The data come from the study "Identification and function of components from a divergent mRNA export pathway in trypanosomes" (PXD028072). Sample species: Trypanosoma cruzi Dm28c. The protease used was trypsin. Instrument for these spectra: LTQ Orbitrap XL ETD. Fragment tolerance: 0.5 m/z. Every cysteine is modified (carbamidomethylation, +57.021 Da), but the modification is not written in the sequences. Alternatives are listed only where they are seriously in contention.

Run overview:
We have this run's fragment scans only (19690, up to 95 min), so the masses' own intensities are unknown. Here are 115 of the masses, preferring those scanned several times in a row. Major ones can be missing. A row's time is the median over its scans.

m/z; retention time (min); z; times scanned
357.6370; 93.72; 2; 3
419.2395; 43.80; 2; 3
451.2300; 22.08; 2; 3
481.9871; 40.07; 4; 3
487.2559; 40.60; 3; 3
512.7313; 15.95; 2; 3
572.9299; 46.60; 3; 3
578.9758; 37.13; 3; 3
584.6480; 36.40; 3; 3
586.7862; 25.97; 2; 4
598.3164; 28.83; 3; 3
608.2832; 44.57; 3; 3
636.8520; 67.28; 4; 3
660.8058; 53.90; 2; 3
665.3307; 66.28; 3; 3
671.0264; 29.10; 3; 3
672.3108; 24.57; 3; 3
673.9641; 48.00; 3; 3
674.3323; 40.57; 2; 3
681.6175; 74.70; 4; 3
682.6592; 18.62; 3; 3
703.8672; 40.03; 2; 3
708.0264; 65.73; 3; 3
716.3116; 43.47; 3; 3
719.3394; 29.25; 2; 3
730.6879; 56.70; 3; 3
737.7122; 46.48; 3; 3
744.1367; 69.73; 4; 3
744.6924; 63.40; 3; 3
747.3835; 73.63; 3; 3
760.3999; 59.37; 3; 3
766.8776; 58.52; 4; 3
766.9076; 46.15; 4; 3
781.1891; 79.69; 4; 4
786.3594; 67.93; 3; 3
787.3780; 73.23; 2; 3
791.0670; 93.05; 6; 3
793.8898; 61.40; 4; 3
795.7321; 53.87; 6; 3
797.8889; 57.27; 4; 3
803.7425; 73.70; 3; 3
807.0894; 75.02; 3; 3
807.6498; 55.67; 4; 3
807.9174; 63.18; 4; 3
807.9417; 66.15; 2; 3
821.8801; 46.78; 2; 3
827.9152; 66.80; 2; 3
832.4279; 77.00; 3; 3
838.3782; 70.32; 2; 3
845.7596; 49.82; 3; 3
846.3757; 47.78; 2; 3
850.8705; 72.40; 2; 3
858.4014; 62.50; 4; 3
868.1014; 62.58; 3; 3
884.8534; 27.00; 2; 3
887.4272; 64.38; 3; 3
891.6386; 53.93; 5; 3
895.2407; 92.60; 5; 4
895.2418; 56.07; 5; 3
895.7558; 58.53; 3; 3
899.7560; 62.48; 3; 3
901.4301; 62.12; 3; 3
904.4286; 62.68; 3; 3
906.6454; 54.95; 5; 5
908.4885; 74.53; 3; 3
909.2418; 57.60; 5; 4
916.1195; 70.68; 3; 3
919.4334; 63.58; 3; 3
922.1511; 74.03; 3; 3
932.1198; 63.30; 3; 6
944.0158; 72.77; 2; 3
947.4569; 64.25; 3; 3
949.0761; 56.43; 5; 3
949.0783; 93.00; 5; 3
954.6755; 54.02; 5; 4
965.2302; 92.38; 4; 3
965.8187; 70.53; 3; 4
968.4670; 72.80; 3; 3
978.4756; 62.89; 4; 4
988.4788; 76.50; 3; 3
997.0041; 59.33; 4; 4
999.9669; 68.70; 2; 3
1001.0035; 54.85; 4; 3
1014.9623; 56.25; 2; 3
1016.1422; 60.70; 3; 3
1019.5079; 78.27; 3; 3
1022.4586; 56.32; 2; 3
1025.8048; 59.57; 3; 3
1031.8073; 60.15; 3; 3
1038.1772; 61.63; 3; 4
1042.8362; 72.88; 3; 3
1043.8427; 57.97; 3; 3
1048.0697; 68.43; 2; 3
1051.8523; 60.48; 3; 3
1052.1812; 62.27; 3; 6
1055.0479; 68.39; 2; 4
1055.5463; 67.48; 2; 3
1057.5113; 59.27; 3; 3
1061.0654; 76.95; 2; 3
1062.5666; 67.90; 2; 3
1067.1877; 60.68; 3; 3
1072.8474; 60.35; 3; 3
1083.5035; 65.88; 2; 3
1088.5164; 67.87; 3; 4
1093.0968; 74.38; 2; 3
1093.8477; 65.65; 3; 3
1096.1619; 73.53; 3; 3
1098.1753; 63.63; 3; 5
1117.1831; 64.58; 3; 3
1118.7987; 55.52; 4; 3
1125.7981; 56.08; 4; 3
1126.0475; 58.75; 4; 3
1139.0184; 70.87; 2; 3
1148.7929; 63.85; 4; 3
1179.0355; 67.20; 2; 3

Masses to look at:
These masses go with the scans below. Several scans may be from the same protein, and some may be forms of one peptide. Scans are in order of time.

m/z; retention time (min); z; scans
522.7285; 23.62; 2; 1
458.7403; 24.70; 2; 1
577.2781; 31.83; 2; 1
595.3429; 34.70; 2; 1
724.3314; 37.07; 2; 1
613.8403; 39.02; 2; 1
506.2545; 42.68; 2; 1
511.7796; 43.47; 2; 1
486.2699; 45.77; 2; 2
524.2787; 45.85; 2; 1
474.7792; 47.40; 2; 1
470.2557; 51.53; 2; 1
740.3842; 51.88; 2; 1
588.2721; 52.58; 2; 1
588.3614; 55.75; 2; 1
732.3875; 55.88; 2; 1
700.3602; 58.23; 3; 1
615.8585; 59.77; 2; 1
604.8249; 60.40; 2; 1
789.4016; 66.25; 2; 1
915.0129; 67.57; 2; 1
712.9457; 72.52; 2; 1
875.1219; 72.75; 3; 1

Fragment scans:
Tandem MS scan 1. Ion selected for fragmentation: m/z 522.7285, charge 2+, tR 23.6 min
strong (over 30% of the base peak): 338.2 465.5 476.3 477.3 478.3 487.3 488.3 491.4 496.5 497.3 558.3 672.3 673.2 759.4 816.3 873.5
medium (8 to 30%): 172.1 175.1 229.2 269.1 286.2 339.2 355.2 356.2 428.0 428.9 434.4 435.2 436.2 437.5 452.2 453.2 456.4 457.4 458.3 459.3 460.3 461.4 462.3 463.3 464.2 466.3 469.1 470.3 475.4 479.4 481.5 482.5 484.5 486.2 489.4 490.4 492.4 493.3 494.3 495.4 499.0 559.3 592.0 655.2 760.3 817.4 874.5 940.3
Ranking: unknown

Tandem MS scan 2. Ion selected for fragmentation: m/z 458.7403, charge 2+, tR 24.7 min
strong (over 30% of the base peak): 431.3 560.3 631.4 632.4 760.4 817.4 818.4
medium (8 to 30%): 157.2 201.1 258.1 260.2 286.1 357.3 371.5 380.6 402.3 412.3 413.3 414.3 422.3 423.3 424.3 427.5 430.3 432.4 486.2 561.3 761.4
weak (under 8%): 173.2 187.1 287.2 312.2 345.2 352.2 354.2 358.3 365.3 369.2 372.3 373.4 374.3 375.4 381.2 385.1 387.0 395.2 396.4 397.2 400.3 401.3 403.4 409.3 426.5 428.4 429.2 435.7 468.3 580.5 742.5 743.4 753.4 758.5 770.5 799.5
Ranking:
1. VGEAEGNIK | near certain
From: 40S ribosomal protein S4 (rpS4-3, O62594)
Annotation: b2 (157.2); a3 (258.1); y2 (260.2); b3 (286.1); b4 or y3-NH3 (357.3); y3 (374.3); y8++ (409.3); y4-H2O (413.3); y4-NH3 (414.3); y4 (431.3); y4 M+1 (432.4); b5-H2O (468.3); b5 (486.2); y5 (560.3); y5 M+1 (561.3); y6 (631.4); y6 M+1 (632.4); b8-NH3 (753.4); y7 (760.4); y7 M+1 (761.4); b8 (770.5); y8-H2O (799.5); y8 (817.4); y8 M+1 (818.4)

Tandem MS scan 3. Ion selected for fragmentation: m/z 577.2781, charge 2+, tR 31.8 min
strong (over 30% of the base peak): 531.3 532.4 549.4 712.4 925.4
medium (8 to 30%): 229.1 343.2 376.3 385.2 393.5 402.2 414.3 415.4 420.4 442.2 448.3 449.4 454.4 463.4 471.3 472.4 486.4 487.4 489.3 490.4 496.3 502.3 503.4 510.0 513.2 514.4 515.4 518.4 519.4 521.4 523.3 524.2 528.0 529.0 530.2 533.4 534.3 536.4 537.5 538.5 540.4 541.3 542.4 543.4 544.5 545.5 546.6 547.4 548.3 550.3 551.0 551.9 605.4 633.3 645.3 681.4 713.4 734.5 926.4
Ranking:
1. VENVYT[Formyl]STGR | toss-up
2. VENVYTS[Formyl]TGR | long shot
3. VENVYTST[Formyl]GR | long shot
The doubt is over which residue is modified.
From: 40S ribosomal protein S4 (rpS4-3, O62594)
Annotation under the best match: b2 (229.1); b3 (343.2); y4-H2O (402.2); a4 (414.3); y4 (420.4); b4 (442.2); y5 (549.4); y5 M+1 (550.3); b5 (605.4); y6 (712.4); y6 M+1 (713.4); y8 (925.4); y8 M+1 (926.4)

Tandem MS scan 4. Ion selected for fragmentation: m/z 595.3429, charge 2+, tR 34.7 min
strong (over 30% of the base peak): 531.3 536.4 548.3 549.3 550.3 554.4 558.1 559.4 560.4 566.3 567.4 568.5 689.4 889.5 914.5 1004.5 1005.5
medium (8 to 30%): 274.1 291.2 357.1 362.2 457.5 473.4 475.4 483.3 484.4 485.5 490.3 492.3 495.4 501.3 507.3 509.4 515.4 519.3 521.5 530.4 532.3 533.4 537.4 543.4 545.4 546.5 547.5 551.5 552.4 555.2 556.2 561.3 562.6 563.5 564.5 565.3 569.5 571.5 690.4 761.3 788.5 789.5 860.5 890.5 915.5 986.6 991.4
Ranking:
1. GKDTVTLLASGK | near certain
From: Retrotransposon hot spot (RHS) protein (TCDM_11153, V5AKS1)
Annotation: y3-NH3 (274.1); y3 (291.2); y4 (362.2); y5 (475.4); b5-H2O (483.3); b5 (501.3); y7 (689.4); y7 M+1 (690.4); y8 (788.5); y8 M+1 (789.5); y9 (889.5); y9 M+1 (890.5); b10 (986.6); y10 (1004.5); y10 M+1 (1005.5)

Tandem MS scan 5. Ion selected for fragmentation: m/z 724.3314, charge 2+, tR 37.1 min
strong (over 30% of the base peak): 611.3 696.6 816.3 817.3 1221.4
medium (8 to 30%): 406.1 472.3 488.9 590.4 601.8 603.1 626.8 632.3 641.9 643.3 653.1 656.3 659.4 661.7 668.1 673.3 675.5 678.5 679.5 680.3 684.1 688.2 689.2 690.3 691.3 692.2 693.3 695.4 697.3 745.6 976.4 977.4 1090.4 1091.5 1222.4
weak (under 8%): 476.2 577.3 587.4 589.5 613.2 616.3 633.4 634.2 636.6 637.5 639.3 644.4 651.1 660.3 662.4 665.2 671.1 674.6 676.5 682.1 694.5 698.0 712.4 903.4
Ranking:
1. IIMNCPENDDVK | near certain
From: Retrotransposon hot spot (RHS) protein (TCDM_11153, V5AKS1)
Annotation: b4 (472.3); y4 (476.2); y8++ (488.9); y5 (590.4); y10++ (611.3); b5 (632.3); b6-NH3 (712.4); y7 (816.3); y7 M+1 (817.3); y8 (976.4); y8 M+1 (977.4); y9 (1090.4); y9 M+1 (1091.5); y10 (1221.4); y10 M+1 (1222.4)

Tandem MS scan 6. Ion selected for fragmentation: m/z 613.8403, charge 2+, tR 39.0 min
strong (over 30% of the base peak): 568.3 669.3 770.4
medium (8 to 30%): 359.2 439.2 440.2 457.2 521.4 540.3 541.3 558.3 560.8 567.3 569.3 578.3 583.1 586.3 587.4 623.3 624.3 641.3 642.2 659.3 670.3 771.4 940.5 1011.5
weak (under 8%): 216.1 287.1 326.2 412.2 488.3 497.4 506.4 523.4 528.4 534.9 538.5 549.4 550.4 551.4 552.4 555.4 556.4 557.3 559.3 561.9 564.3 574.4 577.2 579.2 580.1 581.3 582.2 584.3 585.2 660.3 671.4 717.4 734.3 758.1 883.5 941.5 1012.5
Ranking:
1. NTAGLTTPPNIK | near certain
From: RRM domain-containing protein (TCDM_00644, V5BRQ1)
Annotation: b2 (216.1); b3 (287.1); b5-H2O (439.2); b5 (457.2); y10++ (506.4); b6-H2O (540.3); b6-NH3 (541.3); y5-H2O (550.4); b6 (558.3); b6 M+1 (559.3); y5 (568.3); y5 M+1 (569.3); b7-H2O (641.3); b7 (659.3); b7 M+1 (660.3); y6 (669.3); y6 M+1 (670.3); y7 (770.4); y7 M+1 (771.4); y8 (883.5); y9 (940.5); y9 M+1 (941.5); y10 (1011.5); y10 M+1 (1012.5)

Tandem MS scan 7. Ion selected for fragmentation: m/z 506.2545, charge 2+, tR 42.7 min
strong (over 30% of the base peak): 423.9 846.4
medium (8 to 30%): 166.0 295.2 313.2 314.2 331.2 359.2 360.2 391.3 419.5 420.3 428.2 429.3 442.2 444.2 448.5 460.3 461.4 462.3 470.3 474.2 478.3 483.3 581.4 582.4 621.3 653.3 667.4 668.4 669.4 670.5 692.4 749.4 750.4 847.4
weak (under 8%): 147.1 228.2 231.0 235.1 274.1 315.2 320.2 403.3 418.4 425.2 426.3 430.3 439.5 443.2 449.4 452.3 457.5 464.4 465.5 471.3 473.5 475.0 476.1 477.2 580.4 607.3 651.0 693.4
Ranking:
1. [Formyl]-HPGAFDIAR | very likely
From: 40S ribosomal protein S4 (rpS4-3, O62594)
Annotation: b1 (166.0); y2-H2O (228.2); a2 (235.1); b3 (320.2); y3 (359.2); y8++ (423.9); y4 (474.2); y5 (621.3); b6 (653.3); y6 (692.4); y6 M+1 (693.4); y7 (749.4); y7 M+1 (750.4); y8 (846.4); y8 M+1 (847.4)

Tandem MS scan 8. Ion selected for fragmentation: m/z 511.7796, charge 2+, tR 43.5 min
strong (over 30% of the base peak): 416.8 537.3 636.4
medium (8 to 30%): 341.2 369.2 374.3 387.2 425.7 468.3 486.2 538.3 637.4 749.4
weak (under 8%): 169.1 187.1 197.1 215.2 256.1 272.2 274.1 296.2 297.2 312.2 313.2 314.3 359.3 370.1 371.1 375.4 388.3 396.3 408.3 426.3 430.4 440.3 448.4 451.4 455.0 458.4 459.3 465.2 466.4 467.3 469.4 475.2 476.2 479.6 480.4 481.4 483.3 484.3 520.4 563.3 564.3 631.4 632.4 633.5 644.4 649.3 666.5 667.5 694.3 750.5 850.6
Ranking:
1. GDTLVYNLK | near certain
From: 40S ribosomal protein S4 (rpS4-3, O62594)
Annotation: b3-H2O (256.1); b3 (274.1); a4 (359.3); b4-H2O (369.2); b4-H2O M+1 (370.1); y3 (374.3); b4 (387.2); b4 M+1 (388.3); y7-H2O++ (416.8); y7++ (425.7); b5-H2O (468.3); b5-H2O M+1 (469.4); b5 (486.2); y4 (537.3); y4 M+1 (538.3); b6-H2O (631.4); y5 (636.4); y5 M+1 (637.4); b6 (649.3); y6 (749.4); y6 M+1 (750.5); y7 (850.6)

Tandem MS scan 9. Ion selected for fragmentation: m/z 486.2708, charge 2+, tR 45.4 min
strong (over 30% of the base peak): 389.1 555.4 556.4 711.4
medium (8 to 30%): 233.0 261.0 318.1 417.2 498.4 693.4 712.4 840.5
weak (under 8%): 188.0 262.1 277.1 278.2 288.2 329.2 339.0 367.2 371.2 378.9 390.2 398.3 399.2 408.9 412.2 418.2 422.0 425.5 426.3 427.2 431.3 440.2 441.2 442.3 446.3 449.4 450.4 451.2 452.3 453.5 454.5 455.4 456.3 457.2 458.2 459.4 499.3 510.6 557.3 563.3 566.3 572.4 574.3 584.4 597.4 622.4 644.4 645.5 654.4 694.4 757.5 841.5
Ranking:
1. MEGVGPILR | near certain
From: Retrotransposon hot spot (RHS) protein (TCDM_11153, V5AKS1)
Annotation: a2 (233.0); b2 (261.0); y2 (288.2); b3 (318.1); b4-H2O (399.2); b4 (417.2); b4 M+1 (418.2); y4 (498.4); y4 M+1 (499.3); y5 (555.4); y5 M+1 (556.4); y6 (654.4); y7-H2O (693.4); y7 (711.4); y7 M+1 (712.4); y8 (840.5); y8 M+1 (841.5)

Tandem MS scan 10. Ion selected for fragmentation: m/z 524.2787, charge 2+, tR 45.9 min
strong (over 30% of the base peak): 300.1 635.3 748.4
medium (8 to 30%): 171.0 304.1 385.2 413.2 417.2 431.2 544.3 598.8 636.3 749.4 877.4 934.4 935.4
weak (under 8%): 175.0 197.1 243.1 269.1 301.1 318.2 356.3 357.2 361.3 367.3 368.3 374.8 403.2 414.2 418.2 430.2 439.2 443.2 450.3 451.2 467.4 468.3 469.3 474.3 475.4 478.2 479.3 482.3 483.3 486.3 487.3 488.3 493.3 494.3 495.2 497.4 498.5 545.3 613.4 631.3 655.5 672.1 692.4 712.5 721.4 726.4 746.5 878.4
Ranking:
1. IGEIMSIER | near certain
From: 40S ribosomal protein S4 (rpS4-3, O62594)
Annotation: b2 (171.0); y1 (175.0); b3 (300.1); y2 (304.1); a4 (385.2); b4 (413.2); b4 M+1 (414.2); y3 (417.2); y3 M+1 (418.2); y4-NH3 (487.3); b5 (544.3); b6 (631.3); y5 (635.3); y5 M+1 (636.3); y6 (748.4); y6 M+1 (749.4); y7 (877.4); y7 M+1 (878.4); y8 (934.4); y8 M+1 (935.4)

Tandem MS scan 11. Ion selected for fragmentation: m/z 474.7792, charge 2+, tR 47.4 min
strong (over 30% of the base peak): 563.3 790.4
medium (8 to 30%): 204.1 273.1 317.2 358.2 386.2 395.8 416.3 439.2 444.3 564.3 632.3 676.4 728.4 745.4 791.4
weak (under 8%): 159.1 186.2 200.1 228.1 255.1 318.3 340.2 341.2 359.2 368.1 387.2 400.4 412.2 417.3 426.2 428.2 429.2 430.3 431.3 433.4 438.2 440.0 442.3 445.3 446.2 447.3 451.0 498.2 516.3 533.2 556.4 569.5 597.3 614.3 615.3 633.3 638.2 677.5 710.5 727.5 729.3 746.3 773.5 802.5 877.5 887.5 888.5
Ranking:
1. ASNIFVIGK | near certain
From: 40S ribosomal protein S4 (rpS4-3, O62594)
Annotation: b2 (159.1); y2 (204.1); b3-H2O (255.1); b3 (273.1); y3 (317.2); a4 (358.2); b4-H2O (368.1); b4 (386.2); b4 M+1 (387.2); y7++ (395.8); y4 (416.3); y4 M+1 (417.3); y8++ (439.2); b5-NH3 (516.3); b5 (533.2); y5 (563.3); y5 M+1 (564.3); b6-H2O (614.3); b6-NH3 (615.3); b6 (632.3); b6 M+1 (633.3); y6 (676.4); y6 M+1 (677.5); b7-NH3 (728.4); b7-NH3 M+1 (729.3); b7 (745.4); b7 M+1 (746.3); y7 (790.4); y7 M+1 (791.4); b8 (802.5); y8 (877.5)

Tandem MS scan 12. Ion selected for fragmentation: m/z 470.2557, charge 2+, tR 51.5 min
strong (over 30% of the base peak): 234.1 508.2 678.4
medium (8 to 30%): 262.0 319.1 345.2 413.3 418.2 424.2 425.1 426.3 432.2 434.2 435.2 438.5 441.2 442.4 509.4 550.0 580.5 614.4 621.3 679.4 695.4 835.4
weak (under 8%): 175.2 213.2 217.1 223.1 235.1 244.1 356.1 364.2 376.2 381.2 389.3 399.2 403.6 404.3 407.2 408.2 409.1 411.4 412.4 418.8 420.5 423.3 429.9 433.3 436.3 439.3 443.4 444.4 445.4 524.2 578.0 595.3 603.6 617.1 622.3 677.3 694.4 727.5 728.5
Ranking:
1. NFGLYGLR | near certain
From: aspartate transaminase (TCDM_00869, V5BVY2)
Annotation: y1 (175.2); a2 (234.1); b2-H2O (244.1); b2 (262.0); b3 (319.1); y3 (345.2); y7++ (413.3); b4 (432.2); b4 M+1 (433.3); y4 (508.2); y4 M+1 (509.4); b5 (595.3); y5 (621.3); y5 M+1 (622.3); y6 (678.4); y6 M+1 (679.4)

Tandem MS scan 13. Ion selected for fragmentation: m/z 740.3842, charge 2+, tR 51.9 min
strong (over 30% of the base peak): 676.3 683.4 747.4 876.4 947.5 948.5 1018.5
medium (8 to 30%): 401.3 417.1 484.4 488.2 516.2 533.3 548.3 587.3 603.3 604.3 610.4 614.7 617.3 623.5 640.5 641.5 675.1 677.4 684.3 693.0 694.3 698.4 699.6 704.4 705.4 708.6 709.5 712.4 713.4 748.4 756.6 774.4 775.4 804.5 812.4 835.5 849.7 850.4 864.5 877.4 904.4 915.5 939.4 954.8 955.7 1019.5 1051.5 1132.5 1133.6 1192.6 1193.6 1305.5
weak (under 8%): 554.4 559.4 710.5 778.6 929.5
Ranking:
1. YALNAAEAQM[Oxidation]ILR | near certain
From: 40S ribosomal protein S4 (rpS4-3, O62594)
Annotation: y3 (401.3); b5-NH3 (516.2); b5 (533.3); y4 (548.3); b6-NH3 (587.3); b6 (604.3); y11++ (623.5); y5 (676.3); y5 M+1 (677.4); y6 (747.4); y6 M+1 (748.4); b8 (804.5); y7 (876.4); y7 M+1 (877.4); a9 (904.4); y8-H2O (929.5); y8 (947.5); y8 M+1 (948.5); y9 (1018.5); y9 M+1 (1019.5); a10 (1051.5); y10 (1132.5); y10 M+1 (1133.6); b11 (1192.6); b11 M+1 (1193.6); b12 (1305.5)

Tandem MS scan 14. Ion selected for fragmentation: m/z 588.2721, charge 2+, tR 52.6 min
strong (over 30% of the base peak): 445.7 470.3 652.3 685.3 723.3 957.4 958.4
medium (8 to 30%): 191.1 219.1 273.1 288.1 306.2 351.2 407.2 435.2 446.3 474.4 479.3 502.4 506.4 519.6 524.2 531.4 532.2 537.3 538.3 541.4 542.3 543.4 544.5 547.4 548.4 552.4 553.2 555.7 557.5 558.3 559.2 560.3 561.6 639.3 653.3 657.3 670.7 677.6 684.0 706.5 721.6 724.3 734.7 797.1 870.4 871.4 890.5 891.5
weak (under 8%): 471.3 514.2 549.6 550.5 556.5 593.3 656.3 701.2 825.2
Ranking:
1. AFSFADGEFGK | near certain
From: RRM domain-containing protein (TCDM_00644, V5BRQ1)
Annotation: a2 (191.1); b2 (219.1); b3-H2O (288.1); b3 (306.2); y3 (351.2); b4-H2O (435.2); y9-H2O++ (470.3); y9++ (479.3); b5 (524.2); y5 (537.3); y5 M+1 (538.3); b6 (639.3); y6 (652.3); y6 M+1 (653.3); y7 (723.3); y7 M+1 (724.3); b8 (825.2); y8 (870.4); y8 M+1 (871.4); y9 (957.4); y9 M+1 (958.4)

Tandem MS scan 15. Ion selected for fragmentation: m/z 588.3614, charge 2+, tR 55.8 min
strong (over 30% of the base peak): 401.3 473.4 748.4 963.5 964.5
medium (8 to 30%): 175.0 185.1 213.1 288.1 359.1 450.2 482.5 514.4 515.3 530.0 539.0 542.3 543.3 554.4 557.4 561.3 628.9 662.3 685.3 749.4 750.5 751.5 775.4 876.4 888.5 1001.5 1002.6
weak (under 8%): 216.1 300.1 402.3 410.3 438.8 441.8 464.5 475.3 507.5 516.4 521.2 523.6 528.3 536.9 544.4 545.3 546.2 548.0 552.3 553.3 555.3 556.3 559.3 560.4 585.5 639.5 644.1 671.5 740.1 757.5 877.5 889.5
Ranking:
1. VLSQYALLIR | near certain
From: aspartate transaminase (TCDM_00869, V5BVY2)
Annotation: y1 (175.0); a2 (185.1); b2 (213.1); y2 (288.1); b3 (300.1); y3 (401.3); y3 M+1 (402.3); b4-H2O (410.3); y7++ (438.8); y8-H2O++ (473.4); y8++ (482.5); y4 (514.4); y4 M+1 (515.3); y9++ (539.0); y5 (585.5); b6 (662.3); y6 (748.4); y6 M+1 (749.4); b7-H2O (757.5); b7 (775.4); y7 (876.4); y7 M+1 (877.5); b8 (888.5); b8 M+1 (889.5); y8 (963.5); y8 M+1 (964.5); b9 (1001.5); b9 M+1 (1002.6)

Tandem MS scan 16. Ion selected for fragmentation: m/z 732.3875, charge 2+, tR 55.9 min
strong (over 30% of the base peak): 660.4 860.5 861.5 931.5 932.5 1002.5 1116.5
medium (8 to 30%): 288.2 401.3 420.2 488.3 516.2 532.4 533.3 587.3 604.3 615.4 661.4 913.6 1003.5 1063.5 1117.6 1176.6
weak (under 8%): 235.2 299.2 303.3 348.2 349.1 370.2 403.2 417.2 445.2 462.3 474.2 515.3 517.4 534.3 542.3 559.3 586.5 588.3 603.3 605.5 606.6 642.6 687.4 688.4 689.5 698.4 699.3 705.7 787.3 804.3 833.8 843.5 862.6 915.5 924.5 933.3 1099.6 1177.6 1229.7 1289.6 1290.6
Relative to scan 13, the neutral mass is about 15.99 Da lighter. Shared peaks include that scan's b5, b6, b8 and y3. Moved by the same mass: scan 13's b11 to 1176.6, b12 to 1289.6, y4 to 532.4, y5 to 660.4, y7 to 860.5.
Ranking:
1. YALNAAEAQMILR | near certain
From: 40S ribosomal protein S4 (rpS4-3, O62594)
Annotation: b2 (235.2); y2 (288.2); b3 (348.2); y3 (401.3); b4-NH3 (445.2); b4 (462.3); b5-NH3 (516.2); b5-NH3 M+1 (517.4); y4 (532.4); b5 (533.3); b5 M+1 (534.3); b6-NH3 (587.3); b6-NH3 M+1 (588.3); b6 (604.3); b6 M+1 (605.5); y11++ (615.4); y5 (660.4); y5 M+1 (661.4); b8-NH3 (787.3); b8 (804.3); y7-NH3 (843.5); y7 (860.5); y7 M+1 (861.5); b9-NH3 (915.5); y8 (931.5); y9 (1002.5); y9 M+1 (1003.5); b10 (1063.5); y10-NH3 (1099.6); y10 (1116.5); y10 M+1 (1117.6); b11 (1176.6); b11 M+1 (1177.6); y11 (1229.7); b12 (1289.6); b12 M+1 (1290.6)

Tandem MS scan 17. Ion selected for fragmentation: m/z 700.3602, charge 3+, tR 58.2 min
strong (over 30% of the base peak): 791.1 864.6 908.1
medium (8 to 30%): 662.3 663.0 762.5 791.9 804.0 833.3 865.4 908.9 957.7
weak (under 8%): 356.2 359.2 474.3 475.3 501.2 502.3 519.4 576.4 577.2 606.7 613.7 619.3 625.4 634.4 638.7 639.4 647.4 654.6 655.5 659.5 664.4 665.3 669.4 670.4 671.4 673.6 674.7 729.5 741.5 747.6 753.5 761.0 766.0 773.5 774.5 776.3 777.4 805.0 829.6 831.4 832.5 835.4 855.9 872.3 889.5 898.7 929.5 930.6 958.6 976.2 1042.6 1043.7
Ranking:
1. ANVSFGEAPSALAQHFLPSR | very likely
From: RRM domain-containing protein (TCDM_00644, V5BRQ1)
Annotation: y3 (359.2); b5 (519.4); b6 (576.4); b6 M+1 (577.2); y5 (619.3); y12++ (662.3); y14++ (762.5); b8 (776.3); y15++ (791.1); y16++ (864.6); y17++ (908.1); y18++ (957.7)

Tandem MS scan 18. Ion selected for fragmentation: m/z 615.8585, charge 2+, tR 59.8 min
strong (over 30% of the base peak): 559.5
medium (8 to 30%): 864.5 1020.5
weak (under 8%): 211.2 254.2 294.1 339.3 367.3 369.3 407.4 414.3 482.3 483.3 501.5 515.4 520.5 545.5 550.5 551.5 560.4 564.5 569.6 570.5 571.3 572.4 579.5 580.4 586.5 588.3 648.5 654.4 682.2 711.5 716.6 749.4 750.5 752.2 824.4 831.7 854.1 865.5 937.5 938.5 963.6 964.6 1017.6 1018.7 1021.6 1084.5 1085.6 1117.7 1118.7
Ranking:
1. LPGVDTQLLFK | near certain
From: AB hydrolase-1 domain-containing protein (TCDM_00679, V5BBC2)
Annotation: y2 (294.1); a4 (339.3); b4 (367.3); y3 (407.4); b5 (482.3); y4 (520.5); y10-H2O++ (550.5); y10++ (559.5); b7 (711.5); y6 (749.4); y6 M+1 (750.5); b8 (824.4); y7 (864.5); y7 M+1 (865.5); y8 (963.6); y8 M+1 (964.6); y9 (1020.5); y9 M+1 (1021.6); y10 (1117.7); y10 M+1 (1118.7)

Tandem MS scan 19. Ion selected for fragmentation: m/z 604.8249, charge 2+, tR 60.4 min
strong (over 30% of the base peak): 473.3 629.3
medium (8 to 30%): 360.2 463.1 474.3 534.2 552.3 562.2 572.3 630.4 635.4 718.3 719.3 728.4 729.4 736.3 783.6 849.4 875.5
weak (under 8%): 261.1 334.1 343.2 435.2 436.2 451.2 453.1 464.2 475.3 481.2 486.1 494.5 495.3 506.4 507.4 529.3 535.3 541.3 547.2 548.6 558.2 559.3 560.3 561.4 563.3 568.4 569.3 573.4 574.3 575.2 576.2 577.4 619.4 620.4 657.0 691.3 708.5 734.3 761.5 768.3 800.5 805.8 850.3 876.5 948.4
Ranking:
1. EGFFVGVLNAR | near certain
From: AB hydrolase-1 domain-containing protein (TCDM_00679, V5BBC2)
Annotation: b3 (334.1); y3-NH3 (343.2); y3 (360.2); a4 (453.1); b4-H2O (463.1); b4-H2O M+1 (464.2); y4 (473.3); y4 M+1 (474.3); b4 (481.2); b5-H2O (562.2); b5-H2O M+1 (563.3); y5 (572.3); y6 (629.3); y6 M+1 (630.4); b7-H2O (718.3); y7 (728.4); y7 M+1 (729.4); b7 (736.3); b8 (849.4); b8 M+1 (850.3); y8 (875.5); y8 M+1 (876.5)

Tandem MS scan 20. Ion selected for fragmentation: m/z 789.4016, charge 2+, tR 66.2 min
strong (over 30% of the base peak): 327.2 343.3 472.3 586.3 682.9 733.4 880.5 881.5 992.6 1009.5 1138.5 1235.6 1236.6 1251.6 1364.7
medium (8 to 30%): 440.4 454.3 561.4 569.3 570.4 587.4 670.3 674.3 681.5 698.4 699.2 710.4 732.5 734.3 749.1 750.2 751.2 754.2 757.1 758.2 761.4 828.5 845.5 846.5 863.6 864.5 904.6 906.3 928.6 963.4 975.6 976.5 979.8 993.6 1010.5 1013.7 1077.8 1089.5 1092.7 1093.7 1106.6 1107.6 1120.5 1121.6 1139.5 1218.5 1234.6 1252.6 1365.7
Ranking:
1. NVLLEEFFNEPAR | near certain
From: Retrotransposon hot spot (RHS) protein (TCDM_11153, V5AKS1)
Annotation: b3 (327.2); y3 (343.3); b4 (440.4); y4 (472.3); b5 (569.3); y5 (586.3); y5 M+1 (587.4); y11++ (682.9); b6 (698.4); b6 M+1 (699.2); y12++ (732.5); y6 (733.4); y6 M+1 (734.3); b7-NH3 (828.5); b7 (845.5); b7 M+1 (846.5); y7 (880.5); y7 M+1 (881.5); b8-NH3 (975.6); b8 (992.6); b8 M+1 (993.6); y8 (1009.5); y8 M+1 (1010.5); b9-NH3 (1089.5); b9 (1106.6); b9 M+1 (1107.6); y9-H2O (1120.5); y9 (1138.5); y9 M+1 (1139.5); b10-NH3 (1218.5); b10 (1235.6); b10 M+1 (1236.6); y10 (1251.6); y10 M+1 (1252.6); y11 (1364.7); y11 M+1 (1365.7)

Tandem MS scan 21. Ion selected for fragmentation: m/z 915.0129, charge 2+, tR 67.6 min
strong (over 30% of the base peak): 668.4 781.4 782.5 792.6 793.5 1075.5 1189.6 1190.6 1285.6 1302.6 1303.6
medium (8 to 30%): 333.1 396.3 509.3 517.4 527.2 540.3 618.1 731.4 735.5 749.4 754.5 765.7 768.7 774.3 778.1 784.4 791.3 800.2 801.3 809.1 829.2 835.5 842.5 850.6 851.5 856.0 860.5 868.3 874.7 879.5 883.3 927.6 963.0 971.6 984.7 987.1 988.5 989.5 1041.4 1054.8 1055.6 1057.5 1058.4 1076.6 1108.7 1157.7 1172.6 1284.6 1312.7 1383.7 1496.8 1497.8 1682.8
Ranking:
1. IVNSILNSQELTALWK | near certain
From: aspartate transaminase (TCDM_00869, V5BVY2)
Annotation: y2 (333.1); b5-H2O (509.3); y4 (517.4); b5 (527.2); y6 (731.4); b7 (754.5); y14++ (809.1); y7-H2O (842.5); y7 (860.5); y8 (988.5); y8 M+1 (989.5); y9-H2O (1057.5); y9 (1075.5); y9 M+1 (1076.6); y10 (1189.6); y10 M+1 (1190.6); y11-H2O or a12 (1284.6); y11 (1302.6); y11 M+1 (1303.6); b12 (1312.7); b13 (1383.7); b14 (1496.8); b15 (1682.8)

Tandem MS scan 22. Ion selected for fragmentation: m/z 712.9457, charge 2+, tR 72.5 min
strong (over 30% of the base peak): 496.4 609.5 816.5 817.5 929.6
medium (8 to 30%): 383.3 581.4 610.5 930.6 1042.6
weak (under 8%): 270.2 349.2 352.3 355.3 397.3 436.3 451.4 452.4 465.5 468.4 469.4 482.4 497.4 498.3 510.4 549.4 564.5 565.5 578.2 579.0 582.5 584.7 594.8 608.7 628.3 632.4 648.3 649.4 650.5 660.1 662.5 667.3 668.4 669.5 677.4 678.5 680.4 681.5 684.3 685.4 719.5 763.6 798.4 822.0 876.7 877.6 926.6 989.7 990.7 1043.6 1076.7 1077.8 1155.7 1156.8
Ranking:
1. GLVLILPGLLSSSR | near certain
From: AB hydrolase-1 domain-containing protein (TCDM_00679, V5BBC2)
Annotation: b3 (270.2); y3 (349.2); a4 (355.3); b4 (383.3); y4 (436.3); a5 (468.4); b5 (496.4); b5 M+1 (497.4); y5 (549.4); a6 (581.4); b6 (609.5); b6 M+1 (610.5); y6 (662.5); y7 (719.5); b8 (763.6); y8 (816.5); y8 M+1 (817.5); b9 (876.7); b9 M+1 (877.6); y9 (929.6); y9 M+1 (930.6); b10 (989.7); b10 M+1 (990.7); y10 (1042.6); y10 M+1 (1043.6); y11 (1155.7); y11 M+1 (1156.8)

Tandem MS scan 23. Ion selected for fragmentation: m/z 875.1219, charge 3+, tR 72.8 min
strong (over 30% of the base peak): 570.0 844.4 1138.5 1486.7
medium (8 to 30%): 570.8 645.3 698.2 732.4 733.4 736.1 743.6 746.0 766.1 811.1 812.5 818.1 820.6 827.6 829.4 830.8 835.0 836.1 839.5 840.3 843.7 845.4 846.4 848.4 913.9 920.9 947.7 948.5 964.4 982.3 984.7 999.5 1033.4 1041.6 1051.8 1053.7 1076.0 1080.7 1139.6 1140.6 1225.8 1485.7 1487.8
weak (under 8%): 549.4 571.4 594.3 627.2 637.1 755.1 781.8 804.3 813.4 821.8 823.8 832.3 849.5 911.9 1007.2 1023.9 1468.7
Ranking:
1. VIAGDGNPLFIDCLPPVLSGDAQVR | very likely
From: AB hydrolase-1 domain-containing protein (TCDM_00679, V5BBC2)
Annotation: b11++ (549.4); y11++ (570.0); y6 (645.3); y7 (732.4); y7 M+1 (733.4); b14++ (743.6); y15++ (820.6); b16++ (840.3); y8 (845.4); y8 M+1 (846.4); y18++ (999.5); y10 (1041.6); y11 (1138.5); y11 M+1 (1139.6); b14-NH3 (1468.7); b14 (1485.7)

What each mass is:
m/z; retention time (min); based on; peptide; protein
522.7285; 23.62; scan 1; not assigned; -
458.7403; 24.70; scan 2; VGEAEGNIK; rpS4-3
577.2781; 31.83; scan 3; VENVYT[Formyl]STGR (site uncertain); rpS4-3
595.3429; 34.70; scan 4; GKDTVTLLASGK; Retrotransposon hot spot (RHS) protein (V5AKS1)
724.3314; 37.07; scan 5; IIMNCPENDDVK; Retrotransposon hot spot (RHS) protein (V5AKS1)
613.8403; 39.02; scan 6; NTAGLTTPPNIK; RRM domain-containing protein (V5BRQ1)
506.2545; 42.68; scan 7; [Formyl]-HPGAFDIAR; rpS4-3
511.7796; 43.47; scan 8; GDTLVYNLK; rpS4-3
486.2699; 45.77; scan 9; MEGVGPILR; Retrotransposon hot spot (RHS) protein (V5AKS1)
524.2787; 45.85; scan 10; IGEIMSIER; rpS4-3
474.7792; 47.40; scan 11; ASNIFVIGK; rpS4-3
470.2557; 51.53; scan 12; NFGLYGLR; aspartate transaminase (V5BVY2)
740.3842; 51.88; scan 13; YALNAAEAQM[Oxidation]ILR; rpS4-3
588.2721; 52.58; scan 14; AFSFADGEFGK; RRM domain-containing protein (V5BRQ1)
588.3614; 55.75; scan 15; VLSQYALLIR; aspartate transaminase (V5BVY2)
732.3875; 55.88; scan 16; YALNAAEAQMILR; rpS4-3
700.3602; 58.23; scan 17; ANVSFGEAPSALAQHFLPSR; RRM domain-containing protein (V5BRQ1)
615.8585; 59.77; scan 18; LPGVDTQLLFK; AB hydrolase-1 domain-containing protein (V5BBC2)
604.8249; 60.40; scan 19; EGFFVGVLNAR; AB hydrolase-1 domain-containing protein (V5BBC2)
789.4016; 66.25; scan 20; NVLLEEFFNEPAR; Retrotransposon hot spot (RHS) protein (V5AKS1)
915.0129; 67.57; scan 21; IVNSILNSQELTALWK; aspartate transaminase (V5BVY2)
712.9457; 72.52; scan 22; GLVLILPGLLSSSR; AB hydrolase-1 domain-containing protein (V5BBC2)
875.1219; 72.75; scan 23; VIAGDGNPLFIDCLPPVLSGDAQVR; AB hydrolase-1 domain-containing protein (V5BBC2)

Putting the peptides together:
- Scans 2, 3, 7, 8, 10, 11, 13 and 16: 7 peptides of 40S ribosomal protein S4 (rpS4-3, O62594). These scans cover residues 51-63, 111-119, 123-132, 154-162, 189-206 and 219-227 of its 273 residues.
- Scans 4, 5, 9 and 20: 4 peptides of Retrotransposon hot spot (RHS) protein (TCDM_11153, V5AKS1). These scans cover residues 153-164, 282-294, 617-628 and 653-661 of its 835 residues.
- Scans 6, 14 and 17: 3 peptides of RRM domain-containing protein (TCDM_00644, V5BRQ1). These scans cover residues 38-49, 167-186 and 307-317 of its 363 residues.
- Scans 12, 15 and 21: 3 peptides of aspartate transaminase (TCDM_00869, V5BVY2). These scans cover residues 268-275, 292-301 and 314-329 of its 418 residues.
- Scans 18, 19, 22 and 23: 4 peptides of AB hydrolase-1 domain-containing protein (TCDM_00679, V5BBC2). These scans cover residues 111-149, 163-173 and 293-303 of its 427 residues.